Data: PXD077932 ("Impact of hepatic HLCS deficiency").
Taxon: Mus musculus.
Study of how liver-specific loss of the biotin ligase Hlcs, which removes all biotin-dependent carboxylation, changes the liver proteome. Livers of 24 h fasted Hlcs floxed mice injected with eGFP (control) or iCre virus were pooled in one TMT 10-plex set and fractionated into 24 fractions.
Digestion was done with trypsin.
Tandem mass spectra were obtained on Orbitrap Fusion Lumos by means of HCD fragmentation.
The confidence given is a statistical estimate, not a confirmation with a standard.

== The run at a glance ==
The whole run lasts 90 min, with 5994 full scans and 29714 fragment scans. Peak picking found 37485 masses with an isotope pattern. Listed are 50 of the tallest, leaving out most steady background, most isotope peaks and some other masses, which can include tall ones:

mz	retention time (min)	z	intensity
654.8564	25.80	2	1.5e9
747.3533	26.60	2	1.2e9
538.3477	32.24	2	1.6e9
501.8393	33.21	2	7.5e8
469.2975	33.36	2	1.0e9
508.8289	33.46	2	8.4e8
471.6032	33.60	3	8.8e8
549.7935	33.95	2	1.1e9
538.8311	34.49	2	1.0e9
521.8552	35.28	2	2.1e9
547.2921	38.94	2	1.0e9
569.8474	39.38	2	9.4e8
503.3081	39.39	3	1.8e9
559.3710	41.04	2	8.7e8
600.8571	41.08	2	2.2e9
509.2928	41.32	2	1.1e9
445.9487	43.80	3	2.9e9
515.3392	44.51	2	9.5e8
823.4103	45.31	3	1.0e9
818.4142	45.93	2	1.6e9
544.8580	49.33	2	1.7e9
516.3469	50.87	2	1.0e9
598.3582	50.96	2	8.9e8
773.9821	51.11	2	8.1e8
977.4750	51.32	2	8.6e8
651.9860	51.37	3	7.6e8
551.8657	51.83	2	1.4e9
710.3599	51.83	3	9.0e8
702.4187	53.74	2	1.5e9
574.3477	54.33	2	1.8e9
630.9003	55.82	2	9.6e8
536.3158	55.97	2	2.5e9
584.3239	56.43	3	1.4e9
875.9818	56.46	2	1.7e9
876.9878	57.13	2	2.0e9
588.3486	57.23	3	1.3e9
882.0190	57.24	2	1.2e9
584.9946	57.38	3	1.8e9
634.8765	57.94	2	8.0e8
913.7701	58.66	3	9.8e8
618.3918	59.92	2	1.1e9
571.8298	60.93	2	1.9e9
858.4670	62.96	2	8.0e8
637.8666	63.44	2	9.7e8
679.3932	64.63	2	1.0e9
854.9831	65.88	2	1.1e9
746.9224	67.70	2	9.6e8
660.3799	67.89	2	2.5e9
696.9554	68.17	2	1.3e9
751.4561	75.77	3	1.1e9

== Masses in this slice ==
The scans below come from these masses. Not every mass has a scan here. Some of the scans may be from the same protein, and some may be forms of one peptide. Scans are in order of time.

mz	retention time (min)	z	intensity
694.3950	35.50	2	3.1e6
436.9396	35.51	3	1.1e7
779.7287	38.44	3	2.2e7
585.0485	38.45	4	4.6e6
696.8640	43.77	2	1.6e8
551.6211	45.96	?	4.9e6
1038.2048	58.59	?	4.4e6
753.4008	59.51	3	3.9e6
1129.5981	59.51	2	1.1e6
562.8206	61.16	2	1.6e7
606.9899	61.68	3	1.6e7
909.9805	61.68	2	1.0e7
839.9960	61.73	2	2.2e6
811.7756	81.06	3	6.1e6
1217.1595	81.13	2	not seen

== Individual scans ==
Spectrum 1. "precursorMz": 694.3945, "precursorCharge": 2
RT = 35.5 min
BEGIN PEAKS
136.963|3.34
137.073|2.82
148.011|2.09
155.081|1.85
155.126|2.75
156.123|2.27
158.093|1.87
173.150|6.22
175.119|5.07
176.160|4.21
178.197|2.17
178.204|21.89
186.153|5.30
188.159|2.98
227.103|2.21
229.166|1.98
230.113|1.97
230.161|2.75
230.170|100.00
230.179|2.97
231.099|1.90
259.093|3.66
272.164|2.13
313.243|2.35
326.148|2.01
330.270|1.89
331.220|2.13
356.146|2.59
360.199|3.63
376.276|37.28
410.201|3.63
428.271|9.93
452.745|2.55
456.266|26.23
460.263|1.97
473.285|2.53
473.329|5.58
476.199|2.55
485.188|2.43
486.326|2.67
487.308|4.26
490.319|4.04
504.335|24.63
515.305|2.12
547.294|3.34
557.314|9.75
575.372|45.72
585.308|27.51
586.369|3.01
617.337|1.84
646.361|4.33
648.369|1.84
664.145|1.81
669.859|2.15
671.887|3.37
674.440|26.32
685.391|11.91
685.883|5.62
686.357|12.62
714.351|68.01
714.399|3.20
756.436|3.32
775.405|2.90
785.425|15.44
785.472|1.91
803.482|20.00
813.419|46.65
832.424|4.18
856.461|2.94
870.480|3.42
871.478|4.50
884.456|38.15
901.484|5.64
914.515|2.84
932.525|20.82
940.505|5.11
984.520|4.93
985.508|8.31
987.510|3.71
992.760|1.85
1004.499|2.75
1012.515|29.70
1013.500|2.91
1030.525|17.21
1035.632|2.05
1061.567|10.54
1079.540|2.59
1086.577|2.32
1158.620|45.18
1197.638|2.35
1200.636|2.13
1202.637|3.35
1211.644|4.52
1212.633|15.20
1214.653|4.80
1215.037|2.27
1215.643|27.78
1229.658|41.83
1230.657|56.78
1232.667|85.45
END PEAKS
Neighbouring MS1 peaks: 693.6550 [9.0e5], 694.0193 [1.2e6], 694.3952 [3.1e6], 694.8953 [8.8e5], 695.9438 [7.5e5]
Top candidate: (tmt)-PEEEVAQK(tmt)
Conf.: secure
Runners-up: nothing close
From: Large ribosomal subunit protein uL22 (Rpl17, Q9CPR4)
Identified fragments: 230.170 (whole tag) | 714.351 (b4) | 813.419 (b5) | 575.372 (y3) | 884.456 (b6) | 376.276 (y1) | 1012.515 (b7) | 585.308 (b3) | 674.440 (y4) | 456.266 (b2) | 504.335 (y2) | 932.525 (y6) | 803.482 (y5) | 785.425 (a5) | 686.357 (a4) | 685.391 (p-18(2+)) | 1061.567 (y7) | 428.271 (a2) | 557.314 (a3) | 685.883 (p-17(2+)) | 984.520 (a7) | 487.308 (y2-17) | 259.093 (int EE) | 856.461 (a6) | 914.515 (y6-18) | 486.326 (y2-18) | 785.472 (y5-18) | 231.099 (int EE-28)

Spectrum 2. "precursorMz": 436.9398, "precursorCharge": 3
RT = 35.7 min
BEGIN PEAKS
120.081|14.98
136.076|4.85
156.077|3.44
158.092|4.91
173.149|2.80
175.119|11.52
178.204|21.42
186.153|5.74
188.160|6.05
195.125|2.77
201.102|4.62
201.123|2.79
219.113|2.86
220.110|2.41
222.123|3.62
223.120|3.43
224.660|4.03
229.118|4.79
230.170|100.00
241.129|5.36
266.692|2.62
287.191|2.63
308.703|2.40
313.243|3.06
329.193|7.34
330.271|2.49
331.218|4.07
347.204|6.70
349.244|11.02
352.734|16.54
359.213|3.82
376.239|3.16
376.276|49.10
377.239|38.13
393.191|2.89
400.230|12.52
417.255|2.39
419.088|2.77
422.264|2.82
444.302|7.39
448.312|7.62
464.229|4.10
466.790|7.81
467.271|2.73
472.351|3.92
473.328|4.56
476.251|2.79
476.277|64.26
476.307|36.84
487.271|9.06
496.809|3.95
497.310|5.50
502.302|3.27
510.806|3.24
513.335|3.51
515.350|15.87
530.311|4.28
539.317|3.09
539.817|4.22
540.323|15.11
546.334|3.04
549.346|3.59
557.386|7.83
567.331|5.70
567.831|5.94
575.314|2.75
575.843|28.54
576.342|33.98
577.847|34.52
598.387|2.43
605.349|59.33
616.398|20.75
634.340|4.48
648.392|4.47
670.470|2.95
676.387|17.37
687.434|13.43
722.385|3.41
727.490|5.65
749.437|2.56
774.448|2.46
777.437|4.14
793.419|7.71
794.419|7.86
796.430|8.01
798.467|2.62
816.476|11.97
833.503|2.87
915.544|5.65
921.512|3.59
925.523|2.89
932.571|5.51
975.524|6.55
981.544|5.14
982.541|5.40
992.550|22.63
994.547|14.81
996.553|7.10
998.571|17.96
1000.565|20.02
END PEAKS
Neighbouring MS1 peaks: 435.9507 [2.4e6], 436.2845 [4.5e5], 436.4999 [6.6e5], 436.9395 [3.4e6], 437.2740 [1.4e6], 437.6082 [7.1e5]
Top candidate: (tmt)-FVEATRK(tmt)
Conf.: secure
Runners-up: nothing close
From: 2-aminomuconic semialdehyde dehydrogenase (Aldh8a1, Q8BH00)
Identified fragments: 230.170 (whole tag) | 605.349 (b3) | 376.276 (y1) | 377.239 (b1) | 476.307 (b2) | 616.398 (y3-17) | 676.387 (b4) | 352.734 (y4(2+)) | 515.350 (y2-17) | 120.081 (imm. F) | 687.434 (y4-17) | 816.476 (y5-17) | 349.244 (a1) | 466.790 (y6(2+)) | 448.312 (a2) | 329.193 (int ATR) | 915.544 (y6-17) | 932.571 (y6) | 648.392 (a4) | 777.437 (b5) | 833.503 (y5) | 467.271 (b6(2+)) | 266.692 (y2(2+)) | 749.437 (a5) | 308.703 (y3-17(2+)) | 417.255 (y5(2+))

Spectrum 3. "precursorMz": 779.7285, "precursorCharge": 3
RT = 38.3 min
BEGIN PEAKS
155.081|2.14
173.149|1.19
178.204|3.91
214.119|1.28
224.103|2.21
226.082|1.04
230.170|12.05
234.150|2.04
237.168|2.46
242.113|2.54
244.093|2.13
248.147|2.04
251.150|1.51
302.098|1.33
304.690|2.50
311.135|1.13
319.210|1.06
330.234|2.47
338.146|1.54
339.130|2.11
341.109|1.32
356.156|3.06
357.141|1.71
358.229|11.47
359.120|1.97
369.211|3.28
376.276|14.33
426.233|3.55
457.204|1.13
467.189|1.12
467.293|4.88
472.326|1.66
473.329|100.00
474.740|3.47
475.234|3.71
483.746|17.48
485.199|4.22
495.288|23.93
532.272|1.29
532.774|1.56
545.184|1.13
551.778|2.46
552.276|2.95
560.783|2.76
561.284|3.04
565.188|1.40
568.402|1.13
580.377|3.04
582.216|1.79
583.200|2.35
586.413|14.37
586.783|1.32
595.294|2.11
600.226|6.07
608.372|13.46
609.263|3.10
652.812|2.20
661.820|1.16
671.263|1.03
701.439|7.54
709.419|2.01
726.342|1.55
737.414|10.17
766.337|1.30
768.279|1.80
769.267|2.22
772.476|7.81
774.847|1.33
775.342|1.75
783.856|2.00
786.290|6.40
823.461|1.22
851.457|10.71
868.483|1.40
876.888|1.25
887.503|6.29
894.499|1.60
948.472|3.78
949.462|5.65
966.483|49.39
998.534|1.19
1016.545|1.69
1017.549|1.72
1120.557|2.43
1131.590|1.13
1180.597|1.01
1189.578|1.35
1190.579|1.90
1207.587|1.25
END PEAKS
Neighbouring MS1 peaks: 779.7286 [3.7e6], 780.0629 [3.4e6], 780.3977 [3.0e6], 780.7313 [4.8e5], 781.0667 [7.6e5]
Top candidate: (tmt)-QHLENDPGSNEDADIPK(tmt)
Conf.: secure
Runners-up: nothing close
From: Thioredoxin-like protein 1 (Txnl1, Q8CDN6)
Identified fragments: 473.329 (y2) | 966.483 (b6) | 495.288 (b2) | 483.746 (b6(2+)) | 586.413 (y3) | 376.276 (y1) | 608.372 (b3) | 230.170 (whole tag) | 358.229 (b1) | 851.457 (b5) | 737.414 (b4) | 772.476 (y5) | 701.439 (y4) | 887.503 (y6) | 600.226 (int PGSNED) | 949.462 (b6-17) | 467.293 (a2) | 485.199 (int PGSNE) | 948.472 (b6-18) | 475.234 (b6-17(2+)) | 426.233 (b5(2+)) | 474.740 (b6-18(2+)) | 369.211 (b4(2+)) | 356.156 (int PGSN) | 561.284 (b8(2+) iso1) | 580.377 (a3) | 552.276 (b8-18(2+) iso1) | 560.783 (b8(2+)) | 242.113 (int PGS) | 304.690 (b3(2+)) | 330.234 (a1) | 237.168 (y2(2+)) | 551.778 (b8-18(2+)) | 1120.557 (b8) | 224.103 (int PGS-18) | 652.812 (b10-17(2+)) | 155.081 (int PG) | 244.093 (int EN) | 595.294 (b9-18(2+)) | 248.147 (b2(2+)) | 709.419 (a4) | 359.120 (int END) | 1190.579 (b9-18 iso1) | 775.342 (b12-17(2+) iso1) | 1017.549 (y7 iso1) | 357.141 (int DPGS) | 1016.545 (y7) | 532.774 (b7(2+) iso1) | 251.150 (int HL) | 1189.578 (b9-18) | 302.098 (int DAD) | 774.847 (b12-17(2+)) | 341.109 (int END-18) | 532.272 (b7(2+)) | 1207.587 (b9) | 823.461 (a5) | 998.534 (y7-18) | 568.402 (y3-18) | 226.082 (int EN-18)

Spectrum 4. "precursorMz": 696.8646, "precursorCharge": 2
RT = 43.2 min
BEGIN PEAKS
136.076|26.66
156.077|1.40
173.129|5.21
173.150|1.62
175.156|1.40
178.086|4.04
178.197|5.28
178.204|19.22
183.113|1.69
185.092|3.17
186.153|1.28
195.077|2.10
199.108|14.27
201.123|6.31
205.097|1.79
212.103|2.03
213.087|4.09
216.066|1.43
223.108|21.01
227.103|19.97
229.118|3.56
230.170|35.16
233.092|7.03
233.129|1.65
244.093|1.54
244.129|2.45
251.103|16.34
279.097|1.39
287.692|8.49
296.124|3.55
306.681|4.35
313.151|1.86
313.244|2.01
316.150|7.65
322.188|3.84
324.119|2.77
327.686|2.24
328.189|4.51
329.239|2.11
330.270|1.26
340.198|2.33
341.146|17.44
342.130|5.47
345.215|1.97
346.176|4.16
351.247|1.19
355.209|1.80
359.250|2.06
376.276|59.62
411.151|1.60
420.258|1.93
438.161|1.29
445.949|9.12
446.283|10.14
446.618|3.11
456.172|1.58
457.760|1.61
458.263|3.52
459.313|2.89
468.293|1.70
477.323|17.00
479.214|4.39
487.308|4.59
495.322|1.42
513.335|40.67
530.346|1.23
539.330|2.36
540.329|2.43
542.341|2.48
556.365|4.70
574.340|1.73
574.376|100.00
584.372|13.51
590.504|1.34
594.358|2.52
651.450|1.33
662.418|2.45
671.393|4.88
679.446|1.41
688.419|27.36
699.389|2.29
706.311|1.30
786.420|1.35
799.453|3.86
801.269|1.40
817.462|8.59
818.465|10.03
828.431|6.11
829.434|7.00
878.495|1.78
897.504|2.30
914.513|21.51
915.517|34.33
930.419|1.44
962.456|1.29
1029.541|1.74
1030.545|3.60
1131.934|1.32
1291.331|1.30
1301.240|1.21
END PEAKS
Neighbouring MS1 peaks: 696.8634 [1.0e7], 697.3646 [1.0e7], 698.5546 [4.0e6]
Top candidate: YSLDPENPTK(tmt)
Conf.: secure
Runners-up: nothing close
From: Large ribosomal subunit protein uL22 (Rpl17, Q9CPR4)
Identified fragments: 574.376 (y3) | 376.276 (y1) | 230.170 (whole tag) | 688.419 (y4) | 136.076 (imm. Y) | 914.513 (y6) | 223.108 (a2) | 227.103 (int PE) | 341.146 (int PEN) | 477.323 (y2) | 251.103 (b2) | 199.108 (int PT) | 817.462 (y5) | 316.150 (int SLD) | 233.092 (b2-18) | 201.123 (int SL) | 342.130 (int DPE) | 173.129 (int SL-28) | 671.393 (y4-17) | 556.365 (y3-18) | 479.214 (b4) | 346.176 (b3-18) | 213.087 (int DP) | 799.453 (y5-18) | 229.118 (int LD) | 185.092 (int DP-28) | 459.313 (y2-18) | 324.119 (int DPE-18) | 359.250 (y1-17) | 212.103 (int NP) | 313.151 (int NPT) | 1029.541 (y7) | 183.113 (int SL-18) | 457.760 (y6(2+)) | 456.172 (int DPEN) | 244.093 (int EN)

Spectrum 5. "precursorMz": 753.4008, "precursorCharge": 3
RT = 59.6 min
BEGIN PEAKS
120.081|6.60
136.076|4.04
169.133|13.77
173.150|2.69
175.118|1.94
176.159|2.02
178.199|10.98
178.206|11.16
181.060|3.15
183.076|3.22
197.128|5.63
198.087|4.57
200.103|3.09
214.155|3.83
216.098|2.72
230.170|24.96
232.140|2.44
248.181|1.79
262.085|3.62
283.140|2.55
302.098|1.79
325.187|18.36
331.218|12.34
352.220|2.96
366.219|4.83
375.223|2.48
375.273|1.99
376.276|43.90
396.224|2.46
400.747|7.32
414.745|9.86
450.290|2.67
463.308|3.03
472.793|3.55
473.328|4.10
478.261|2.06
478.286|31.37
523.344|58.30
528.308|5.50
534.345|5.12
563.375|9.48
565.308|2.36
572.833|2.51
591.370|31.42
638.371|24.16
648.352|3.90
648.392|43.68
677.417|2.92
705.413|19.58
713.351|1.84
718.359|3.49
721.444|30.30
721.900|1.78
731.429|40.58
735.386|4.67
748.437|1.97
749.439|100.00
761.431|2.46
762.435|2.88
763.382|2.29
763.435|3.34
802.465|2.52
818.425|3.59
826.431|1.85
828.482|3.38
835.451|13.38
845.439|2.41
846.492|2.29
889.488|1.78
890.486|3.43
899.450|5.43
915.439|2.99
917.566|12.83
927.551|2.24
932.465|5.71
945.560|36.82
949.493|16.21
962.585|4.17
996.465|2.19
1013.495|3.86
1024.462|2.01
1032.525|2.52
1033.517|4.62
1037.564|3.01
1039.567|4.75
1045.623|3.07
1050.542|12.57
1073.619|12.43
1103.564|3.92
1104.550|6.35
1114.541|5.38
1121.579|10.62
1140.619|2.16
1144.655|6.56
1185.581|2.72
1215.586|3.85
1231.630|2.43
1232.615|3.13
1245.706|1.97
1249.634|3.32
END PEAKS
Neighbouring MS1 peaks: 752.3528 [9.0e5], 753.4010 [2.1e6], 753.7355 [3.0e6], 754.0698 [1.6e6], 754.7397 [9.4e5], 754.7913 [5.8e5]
Top candidate: (tmt)-TFIGTPVQATNM(ox)NDFK(tmt)
Conf.: secure
Runners-up: nothing close
From: Thioredoxin-like protein 1 (Txnl1, Q8CDN6)
Identified fragments: 749.439 (b5) | 523.344 (y2) | 376.276 (y1) | 648.392 (b4) | 731.429 (b5-18) | 945.560 (b7) | 591.370 (b3) | 478.286 (b2) | 721.444 (a5) | 230.170 (whole tag) | 638.371 (y3) | 325.187 (int PVQ) | 949.493 (y6-64) | 169.133 (int PV-28) | 835.451 (y5-64) | 917.566 (a7) | 1050.542 (y7-64) | 1073.619 (b8) | 331.218 (b1) | 1121.579 (y8-64) | 563.375 (a3) | 120.081 (imm. F) | 1144.655 (b9) | 197.128 (int PV) | 899.450 (y5) | 1114.541 (y7) | 735.386 (y4-17) | 198.087 (int TN-18) | 1013.495 (y6) | 262.085 (int NM(ox)) | 828.482 (b6-18) | 1249.634 (y9-64) | 200.103 (int QA) | 1045.623 (a8) | 216.098 (int TN) | 1185.581 (y8) | 450.290 (a2) | 396.224 (int PVQA) | 846.492 (b6) | 927.551 (b7-18) | 996.465 (y6-17) | 1245.706 (b10)

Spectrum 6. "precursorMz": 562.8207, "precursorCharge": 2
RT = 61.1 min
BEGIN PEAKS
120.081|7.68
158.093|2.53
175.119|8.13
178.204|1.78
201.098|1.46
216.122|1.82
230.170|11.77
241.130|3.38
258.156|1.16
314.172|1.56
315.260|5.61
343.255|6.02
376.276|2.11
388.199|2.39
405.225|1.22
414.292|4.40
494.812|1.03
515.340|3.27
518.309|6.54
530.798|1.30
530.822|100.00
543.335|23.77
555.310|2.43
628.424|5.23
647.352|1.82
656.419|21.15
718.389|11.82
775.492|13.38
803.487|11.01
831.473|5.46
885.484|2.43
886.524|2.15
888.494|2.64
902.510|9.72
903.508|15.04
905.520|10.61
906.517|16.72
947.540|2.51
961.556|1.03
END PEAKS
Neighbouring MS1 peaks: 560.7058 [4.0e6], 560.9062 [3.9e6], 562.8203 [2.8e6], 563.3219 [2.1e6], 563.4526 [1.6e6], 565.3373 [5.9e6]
Top candidate: (tmt)-IAEIFM(ox)R
Conf.: secure
Runners-up: nothing close
From: Peroxisomal 2,4-dienoyl-CoA reductase [(3E)-enoyl-CoA-producing] (Decr2, Q9WV68)
Identified fragments: 530.822 (p-64(2+)) | 543.335 (b3) | 656.419 (b4) | 775.492 (a5) | 718.389 (y6-64) | 230.170 (whole tag) | 803.487 (b5) | 175.119 (y1) | 120.081 (imm. F) | 518.309 (y4-64) | 343.255 (b1) | 315.260 (a1) | 628.424 (a4) | 414.292 (b2) | 515.340 (a3) | 158.093 (y1-17) | 886.524 (b6-64) | 647.352 (y5-64) | 314.172 (int AEI) | 405.225 (y3-64) | 258.156 (y2-64)

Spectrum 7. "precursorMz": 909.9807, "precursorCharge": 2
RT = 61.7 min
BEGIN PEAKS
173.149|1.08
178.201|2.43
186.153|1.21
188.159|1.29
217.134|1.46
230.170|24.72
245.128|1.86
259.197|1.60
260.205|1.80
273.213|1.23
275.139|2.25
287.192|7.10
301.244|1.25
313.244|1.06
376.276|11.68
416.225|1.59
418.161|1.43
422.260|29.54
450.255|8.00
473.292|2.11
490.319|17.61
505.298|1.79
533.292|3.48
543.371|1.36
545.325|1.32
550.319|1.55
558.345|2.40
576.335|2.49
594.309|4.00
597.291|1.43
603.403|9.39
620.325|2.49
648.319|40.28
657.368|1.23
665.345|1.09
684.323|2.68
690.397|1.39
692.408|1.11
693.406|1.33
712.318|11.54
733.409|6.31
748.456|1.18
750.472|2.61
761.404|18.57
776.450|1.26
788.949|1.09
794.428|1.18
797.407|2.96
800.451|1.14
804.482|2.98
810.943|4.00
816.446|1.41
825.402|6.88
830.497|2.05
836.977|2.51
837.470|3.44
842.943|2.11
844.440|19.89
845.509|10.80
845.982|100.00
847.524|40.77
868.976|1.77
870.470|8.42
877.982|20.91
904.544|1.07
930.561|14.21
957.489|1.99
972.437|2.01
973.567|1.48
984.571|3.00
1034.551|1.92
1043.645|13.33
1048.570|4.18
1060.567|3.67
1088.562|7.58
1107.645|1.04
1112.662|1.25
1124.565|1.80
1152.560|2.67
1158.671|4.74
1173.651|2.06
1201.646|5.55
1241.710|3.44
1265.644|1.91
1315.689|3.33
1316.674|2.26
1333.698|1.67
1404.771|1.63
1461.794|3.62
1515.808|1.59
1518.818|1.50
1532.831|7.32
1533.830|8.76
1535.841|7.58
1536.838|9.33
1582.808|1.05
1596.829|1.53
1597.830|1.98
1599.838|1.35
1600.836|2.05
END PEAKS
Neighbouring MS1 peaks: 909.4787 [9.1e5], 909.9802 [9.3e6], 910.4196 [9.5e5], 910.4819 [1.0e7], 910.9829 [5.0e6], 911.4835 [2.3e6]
Top candidate: (tmt)-GYM(ox)DLM(ox)PFINK(tmt)
Conf.: secure
Runners-up: nothing close
From: Thioredoxin-like protein 1 (Txnl1, Q8CDN6)
Identified fragments: 847.524 (y5) | 648.319 (b4-64) | 422.260 (a2) | 230.170 (whole tag) | 877.982 (p-64(2+)) | 761.404 (b5-64) | 490.319 (y2) | 930.561 (y6-64) | 1043.645 (y7-64) | 376.276 (y1) | 712.318 (b4) | 603.403 (y3) | 450.255 (b2) | 287.192 (b1) | 825.402 (b5) | 1158.671 (y8-64) | 533.292 (b3-64) | 797.407 (a5) | 684.323 (a4) | 1152.560 (b8-64) | 750.472 (y4) | 473.292 (y2-17) | 830.497 (y5-17) | 972.437 (b6) | 1265.644 (b9-64) | 259.197 (a1) | 597.291 (b3) | 1107.645 (y7)

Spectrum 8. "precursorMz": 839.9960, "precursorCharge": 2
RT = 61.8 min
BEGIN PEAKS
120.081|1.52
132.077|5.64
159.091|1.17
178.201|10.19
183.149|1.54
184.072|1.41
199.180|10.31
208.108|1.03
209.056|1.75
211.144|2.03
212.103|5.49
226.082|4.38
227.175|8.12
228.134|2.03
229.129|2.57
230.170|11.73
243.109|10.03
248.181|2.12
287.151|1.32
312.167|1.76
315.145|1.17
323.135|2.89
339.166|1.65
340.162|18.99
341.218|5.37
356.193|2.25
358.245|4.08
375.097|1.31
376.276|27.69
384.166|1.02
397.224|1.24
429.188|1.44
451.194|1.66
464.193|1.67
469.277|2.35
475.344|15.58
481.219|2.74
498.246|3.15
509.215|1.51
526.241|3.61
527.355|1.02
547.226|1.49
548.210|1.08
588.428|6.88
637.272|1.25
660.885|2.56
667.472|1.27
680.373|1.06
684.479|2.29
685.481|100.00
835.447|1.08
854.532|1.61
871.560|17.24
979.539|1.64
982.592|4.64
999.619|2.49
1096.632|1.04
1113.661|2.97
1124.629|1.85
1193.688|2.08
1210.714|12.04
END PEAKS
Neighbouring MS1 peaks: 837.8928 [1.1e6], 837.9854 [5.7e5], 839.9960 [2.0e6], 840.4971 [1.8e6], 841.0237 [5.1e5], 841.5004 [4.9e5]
Top candidate: LLNQPNQWPLVK(tmt)
Conf.: secure
Runners-up: nothing close
From: Junction plakoglobin (Jup, Q02257)
Identified fragments: 685.481 (y4) | 376.276 (y1) | 340.162 (int NQP) | 871.560 (y5) | 475.344 (y2) | 1210.714 (y8) | 230.170 (whole tag) | 199.180 (a2) | 243.109 (int NQ) | 227.175 (b2) | 588.428 (y3) | 212.103 (int PN) | 341.218 (b3) | 982.592 (y6-17) | 526.241 (int PNQW) | 1113.661 (y7) | 999.619 (y6) | 469.277 (b4) | 356.193 (int LNQ) | 1193.688 (y8-17) | 228.134 (int LN) | 211.144 (int PL) | 854.532 (y5-17) | 183.149 (int PL-28) | 429.188 (int NQW) | 287.151 (int QW-28) | 667.472 (y4-18) | 397.224 (int WPL) | 315.145 (int QW) | 159.091 (imm. W) | 680.373 (b6) | 1096.632 (y7-17)

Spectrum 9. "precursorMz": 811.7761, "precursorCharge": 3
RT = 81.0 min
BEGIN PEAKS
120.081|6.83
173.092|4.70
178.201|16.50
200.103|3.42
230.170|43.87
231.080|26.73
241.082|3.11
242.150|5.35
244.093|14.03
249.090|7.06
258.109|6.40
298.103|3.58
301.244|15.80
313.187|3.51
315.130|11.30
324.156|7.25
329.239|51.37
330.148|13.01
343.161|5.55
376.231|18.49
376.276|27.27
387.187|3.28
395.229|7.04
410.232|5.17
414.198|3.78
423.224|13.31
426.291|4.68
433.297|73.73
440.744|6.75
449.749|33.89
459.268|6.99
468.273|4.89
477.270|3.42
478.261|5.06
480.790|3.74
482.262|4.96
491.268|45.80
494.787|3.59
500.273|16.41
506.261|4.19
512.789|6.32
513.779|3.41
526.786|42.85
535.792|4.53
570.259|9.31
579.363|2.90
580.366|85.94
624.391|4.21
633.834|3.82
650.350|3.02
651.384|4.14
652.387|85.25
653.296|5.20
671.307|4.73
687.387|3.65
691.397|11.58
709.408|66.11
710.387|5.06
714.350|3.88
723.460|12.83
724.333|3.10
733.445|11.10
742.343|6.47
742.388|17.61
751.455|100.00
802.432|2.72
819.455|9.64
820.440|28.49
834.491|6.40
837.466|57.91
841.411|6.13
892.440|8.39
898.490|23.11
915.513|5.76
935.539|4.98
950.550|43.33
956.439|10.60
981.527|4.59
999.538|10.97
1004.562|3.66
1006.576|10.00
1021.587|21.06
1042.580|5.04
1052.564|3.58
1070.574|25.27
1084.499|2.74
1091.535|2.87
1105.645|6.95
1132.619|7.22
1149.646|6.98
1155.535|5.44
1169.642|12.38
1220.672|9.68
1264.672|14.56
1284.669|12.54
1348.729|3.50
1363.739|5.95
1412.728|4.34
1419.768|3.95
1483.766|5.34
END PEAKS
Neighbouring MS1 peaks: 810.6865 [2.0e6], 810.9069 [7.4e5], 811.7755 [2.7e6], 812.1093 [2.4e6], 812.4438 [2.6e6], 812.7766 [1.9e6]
Top candidate: (tmt)-VPPEVM(ox)TAVDQALQEFGK(tmt)
Conf.: secure
Runners-up: nothing close
From: Peroxisomal 2,4-dienoyl-CoA reductase [(3E)-enoyl-CoA-producing] (Decr2, Q9WV68)
Identified fragments: 751.455 (b5) | 580.366 (y3) | 652.387 (b4) | 433.297 (y2) | 709.408 (y4) | 837.466 (y5) | 329.239 (b1) | 230.170 (whole tag) | 950.550 (y6) | 820.440 (y5-17) | 376.276 (y1) | 231.080 (int M(ox)T-18) | 1070.574 (b8) | 898.490 (b6) | 1021.587 (y7) | 301.244 (a1) | 1264.672 (y9) | 244.093 (int DQ) | 423.224 (int PPEV) | 723.460 (a5) | 1284.669 (b10) | 1169.642 (b9) | 691.397 (y4-18) | 315.130 (int DQA) | 733.445 (b5-18) | 999.538 (b7) | 1006.576 (b8-64) | 1220.672 (b10-64) | 819.455 (y5-18) | 570.259 (int PPEVM(ox)) | 324.156 (int PPE) | 1132.619 (y8-17) | 249.090 (int M(ox)T) | 1149.646 (y8) | 1105.645 (b9-64) | 120.081 (imm. F) | 258.109 (int QE) | 834.491 (b6-64) | 1363.739 (y10) | 343.161 (int VDQ) | 242.150 (int LQ) | 1483.766 (b12) | 410.232 (y5-18(2+)) | 1042.580 (a8) | 935.539 (b7-64) | 671.307 (int PPEVM(ox)T) | 173.092 (int TA) | 426.291 (b2) | 981.527 (b7-18) | 1412.728 (b11) | 624.391 (a4) | 1419.768 (b12-64) | 414.198 (int AVDQ) | 1004.562 (y7-17) | 1052.564 (b8-18) | 313.187 (int QAL) | 1348.729 (b11-64) | 200.103 (int QA) | 387.187 (int TAVD)

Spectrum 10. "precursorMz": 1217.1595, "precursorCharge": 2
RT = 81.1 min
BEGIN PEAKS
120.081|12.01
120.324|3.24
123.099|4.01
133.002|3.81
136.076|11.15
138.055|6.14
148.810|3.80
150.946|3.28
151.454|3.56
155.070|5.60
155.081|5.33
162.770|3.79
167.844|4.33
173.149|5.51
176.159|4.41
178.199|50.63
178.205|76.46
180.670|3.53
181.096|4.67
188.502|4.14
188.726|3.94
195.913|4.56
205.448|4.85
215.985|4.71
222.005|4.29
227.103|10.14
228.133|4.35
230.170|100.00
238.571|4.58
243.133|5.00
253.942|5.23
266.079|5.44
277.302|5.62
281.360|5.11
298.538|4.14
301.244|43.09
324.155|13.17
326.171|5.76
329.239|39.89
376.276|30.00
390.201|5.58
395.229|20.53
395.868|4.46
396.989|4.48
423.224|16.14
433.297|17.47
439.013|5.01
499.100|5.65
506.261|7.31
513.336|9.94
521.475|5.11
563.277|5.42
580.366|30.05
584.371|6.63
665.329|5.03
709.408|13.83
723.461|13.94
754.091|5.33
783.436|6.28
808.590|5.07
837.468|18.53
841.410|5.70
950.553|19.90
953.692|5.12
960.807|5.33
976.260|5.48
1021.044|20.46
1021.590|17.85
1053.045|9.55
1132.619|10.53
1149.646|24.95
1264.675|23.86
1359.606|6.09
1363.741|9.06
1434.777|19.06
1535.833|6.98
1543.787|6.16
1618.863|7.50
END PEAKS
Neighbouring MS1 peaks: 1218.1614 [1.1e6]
Same neutral mass as scan 9, in a different charge state and at about the same time. Recurring here: that scan's y3, y4, y5, y6, y7, y8, y9 and y10.
Top candidate: (tmt)-VPPEVM(ox)TAVDQALQEFGK(tmt)
Conf.: secure
Runners-up: nothing close
From: Peroxisomal 2,4-dienoyl-CoA reductase [(3E)-enoyl-CoA-producing] (Decr2, Q9WV68)
Identified fragments: 230.170 (whole tag) | 301.244 (a1) | 329.239 (b1) | 580.366 (y3) | 376.276 (y1) | 1149.646 (y8) | 1264.675 (y9) | 1021.044 (y17-64(2+)) | 950.553 (y6) | 1434.777 (y11) | 837.468 (y5) | 1021.590 (y7) | 433.297 (y2) | 423.224 (int PPEV) | 709.408 (y4) | 324.155 (int PPE) | 120.081 (imm. F) | 1132.619 (y8-17) | 1053.045 (y17(2+)) | 1363.741 (y10) | 1618.863 (y13-64) | 1535.833 (y12) | 326.171 (int PEV)

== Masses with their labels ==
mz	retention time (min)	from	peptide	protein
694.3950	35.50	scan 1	(tmt)-PEEEVAQK(tmt)	Rpl17
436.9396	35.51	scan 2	(tmt)-FVEATRK(tmt)	Aldh8a1
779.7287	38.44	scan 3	(tmt)-QHLENDPGSNEDADIPK(tmt)	Txnl1
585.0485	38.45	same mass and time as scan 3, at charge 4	(tmt)-QHLENDPGSNEDADIPK(tmt)	Txnl1
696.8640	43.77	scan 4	YSLDPENPTK(tmt)	Rpl17
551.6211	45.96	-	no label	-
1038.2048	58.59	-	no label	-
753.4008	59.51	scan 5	(tmt)-TFIGTPVQATNM(ox)NDFK(tmt)	Txnl1
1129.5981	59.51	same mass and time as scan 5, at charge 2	(tmt)-TFIGTPVQATNM(ox)NDFK(tmt)	Txnl1
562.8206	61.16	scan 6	(tmt)-IAEIFM(ox)R	Decr2
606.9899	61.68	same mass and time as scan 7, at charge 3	(tmt)-GYM(ox)DLM(ox)PFINK(tmt)	Txnl1
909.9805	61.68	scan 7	(tmt)-GYM(ox)DLM(ox)PFINK(tmt)	Txnl1
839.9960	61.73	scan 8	LLNQPNQWPLVK(tmt)	Jup
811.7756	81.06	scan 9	(tmt)-VPPEVM(ox)TAVDQALQEFGK(tmt)	Decr2
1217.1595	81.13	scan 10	(tmt)-VPPEVM(ox)TAVDQALQEFGK(tmt)	Decr2

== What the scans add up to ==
- Scans 1 and 4: 2 peptides of Large ribosomal subunit protein uL22 (Rpl17, Q9CPR4). These scans cover residues 4-13 and 160-167 of its 184 residues.
- Scans 3, 5 and 7: 3 peptides of Thioredoxin-like protein 1 (Txnl1, Q8CDN6). These scans cover residues 105-132 and 264-279 of its 289 residues.
- Scans 6, 9 and 10: 2 peptides of Peroxisomal 2,4-dienoyl-CoA reductase [(3E)-enoyl-CoA-producing] (Decr2, Q9WV68). These scans cover residues 44-50 and 89-106 of its 292 residues.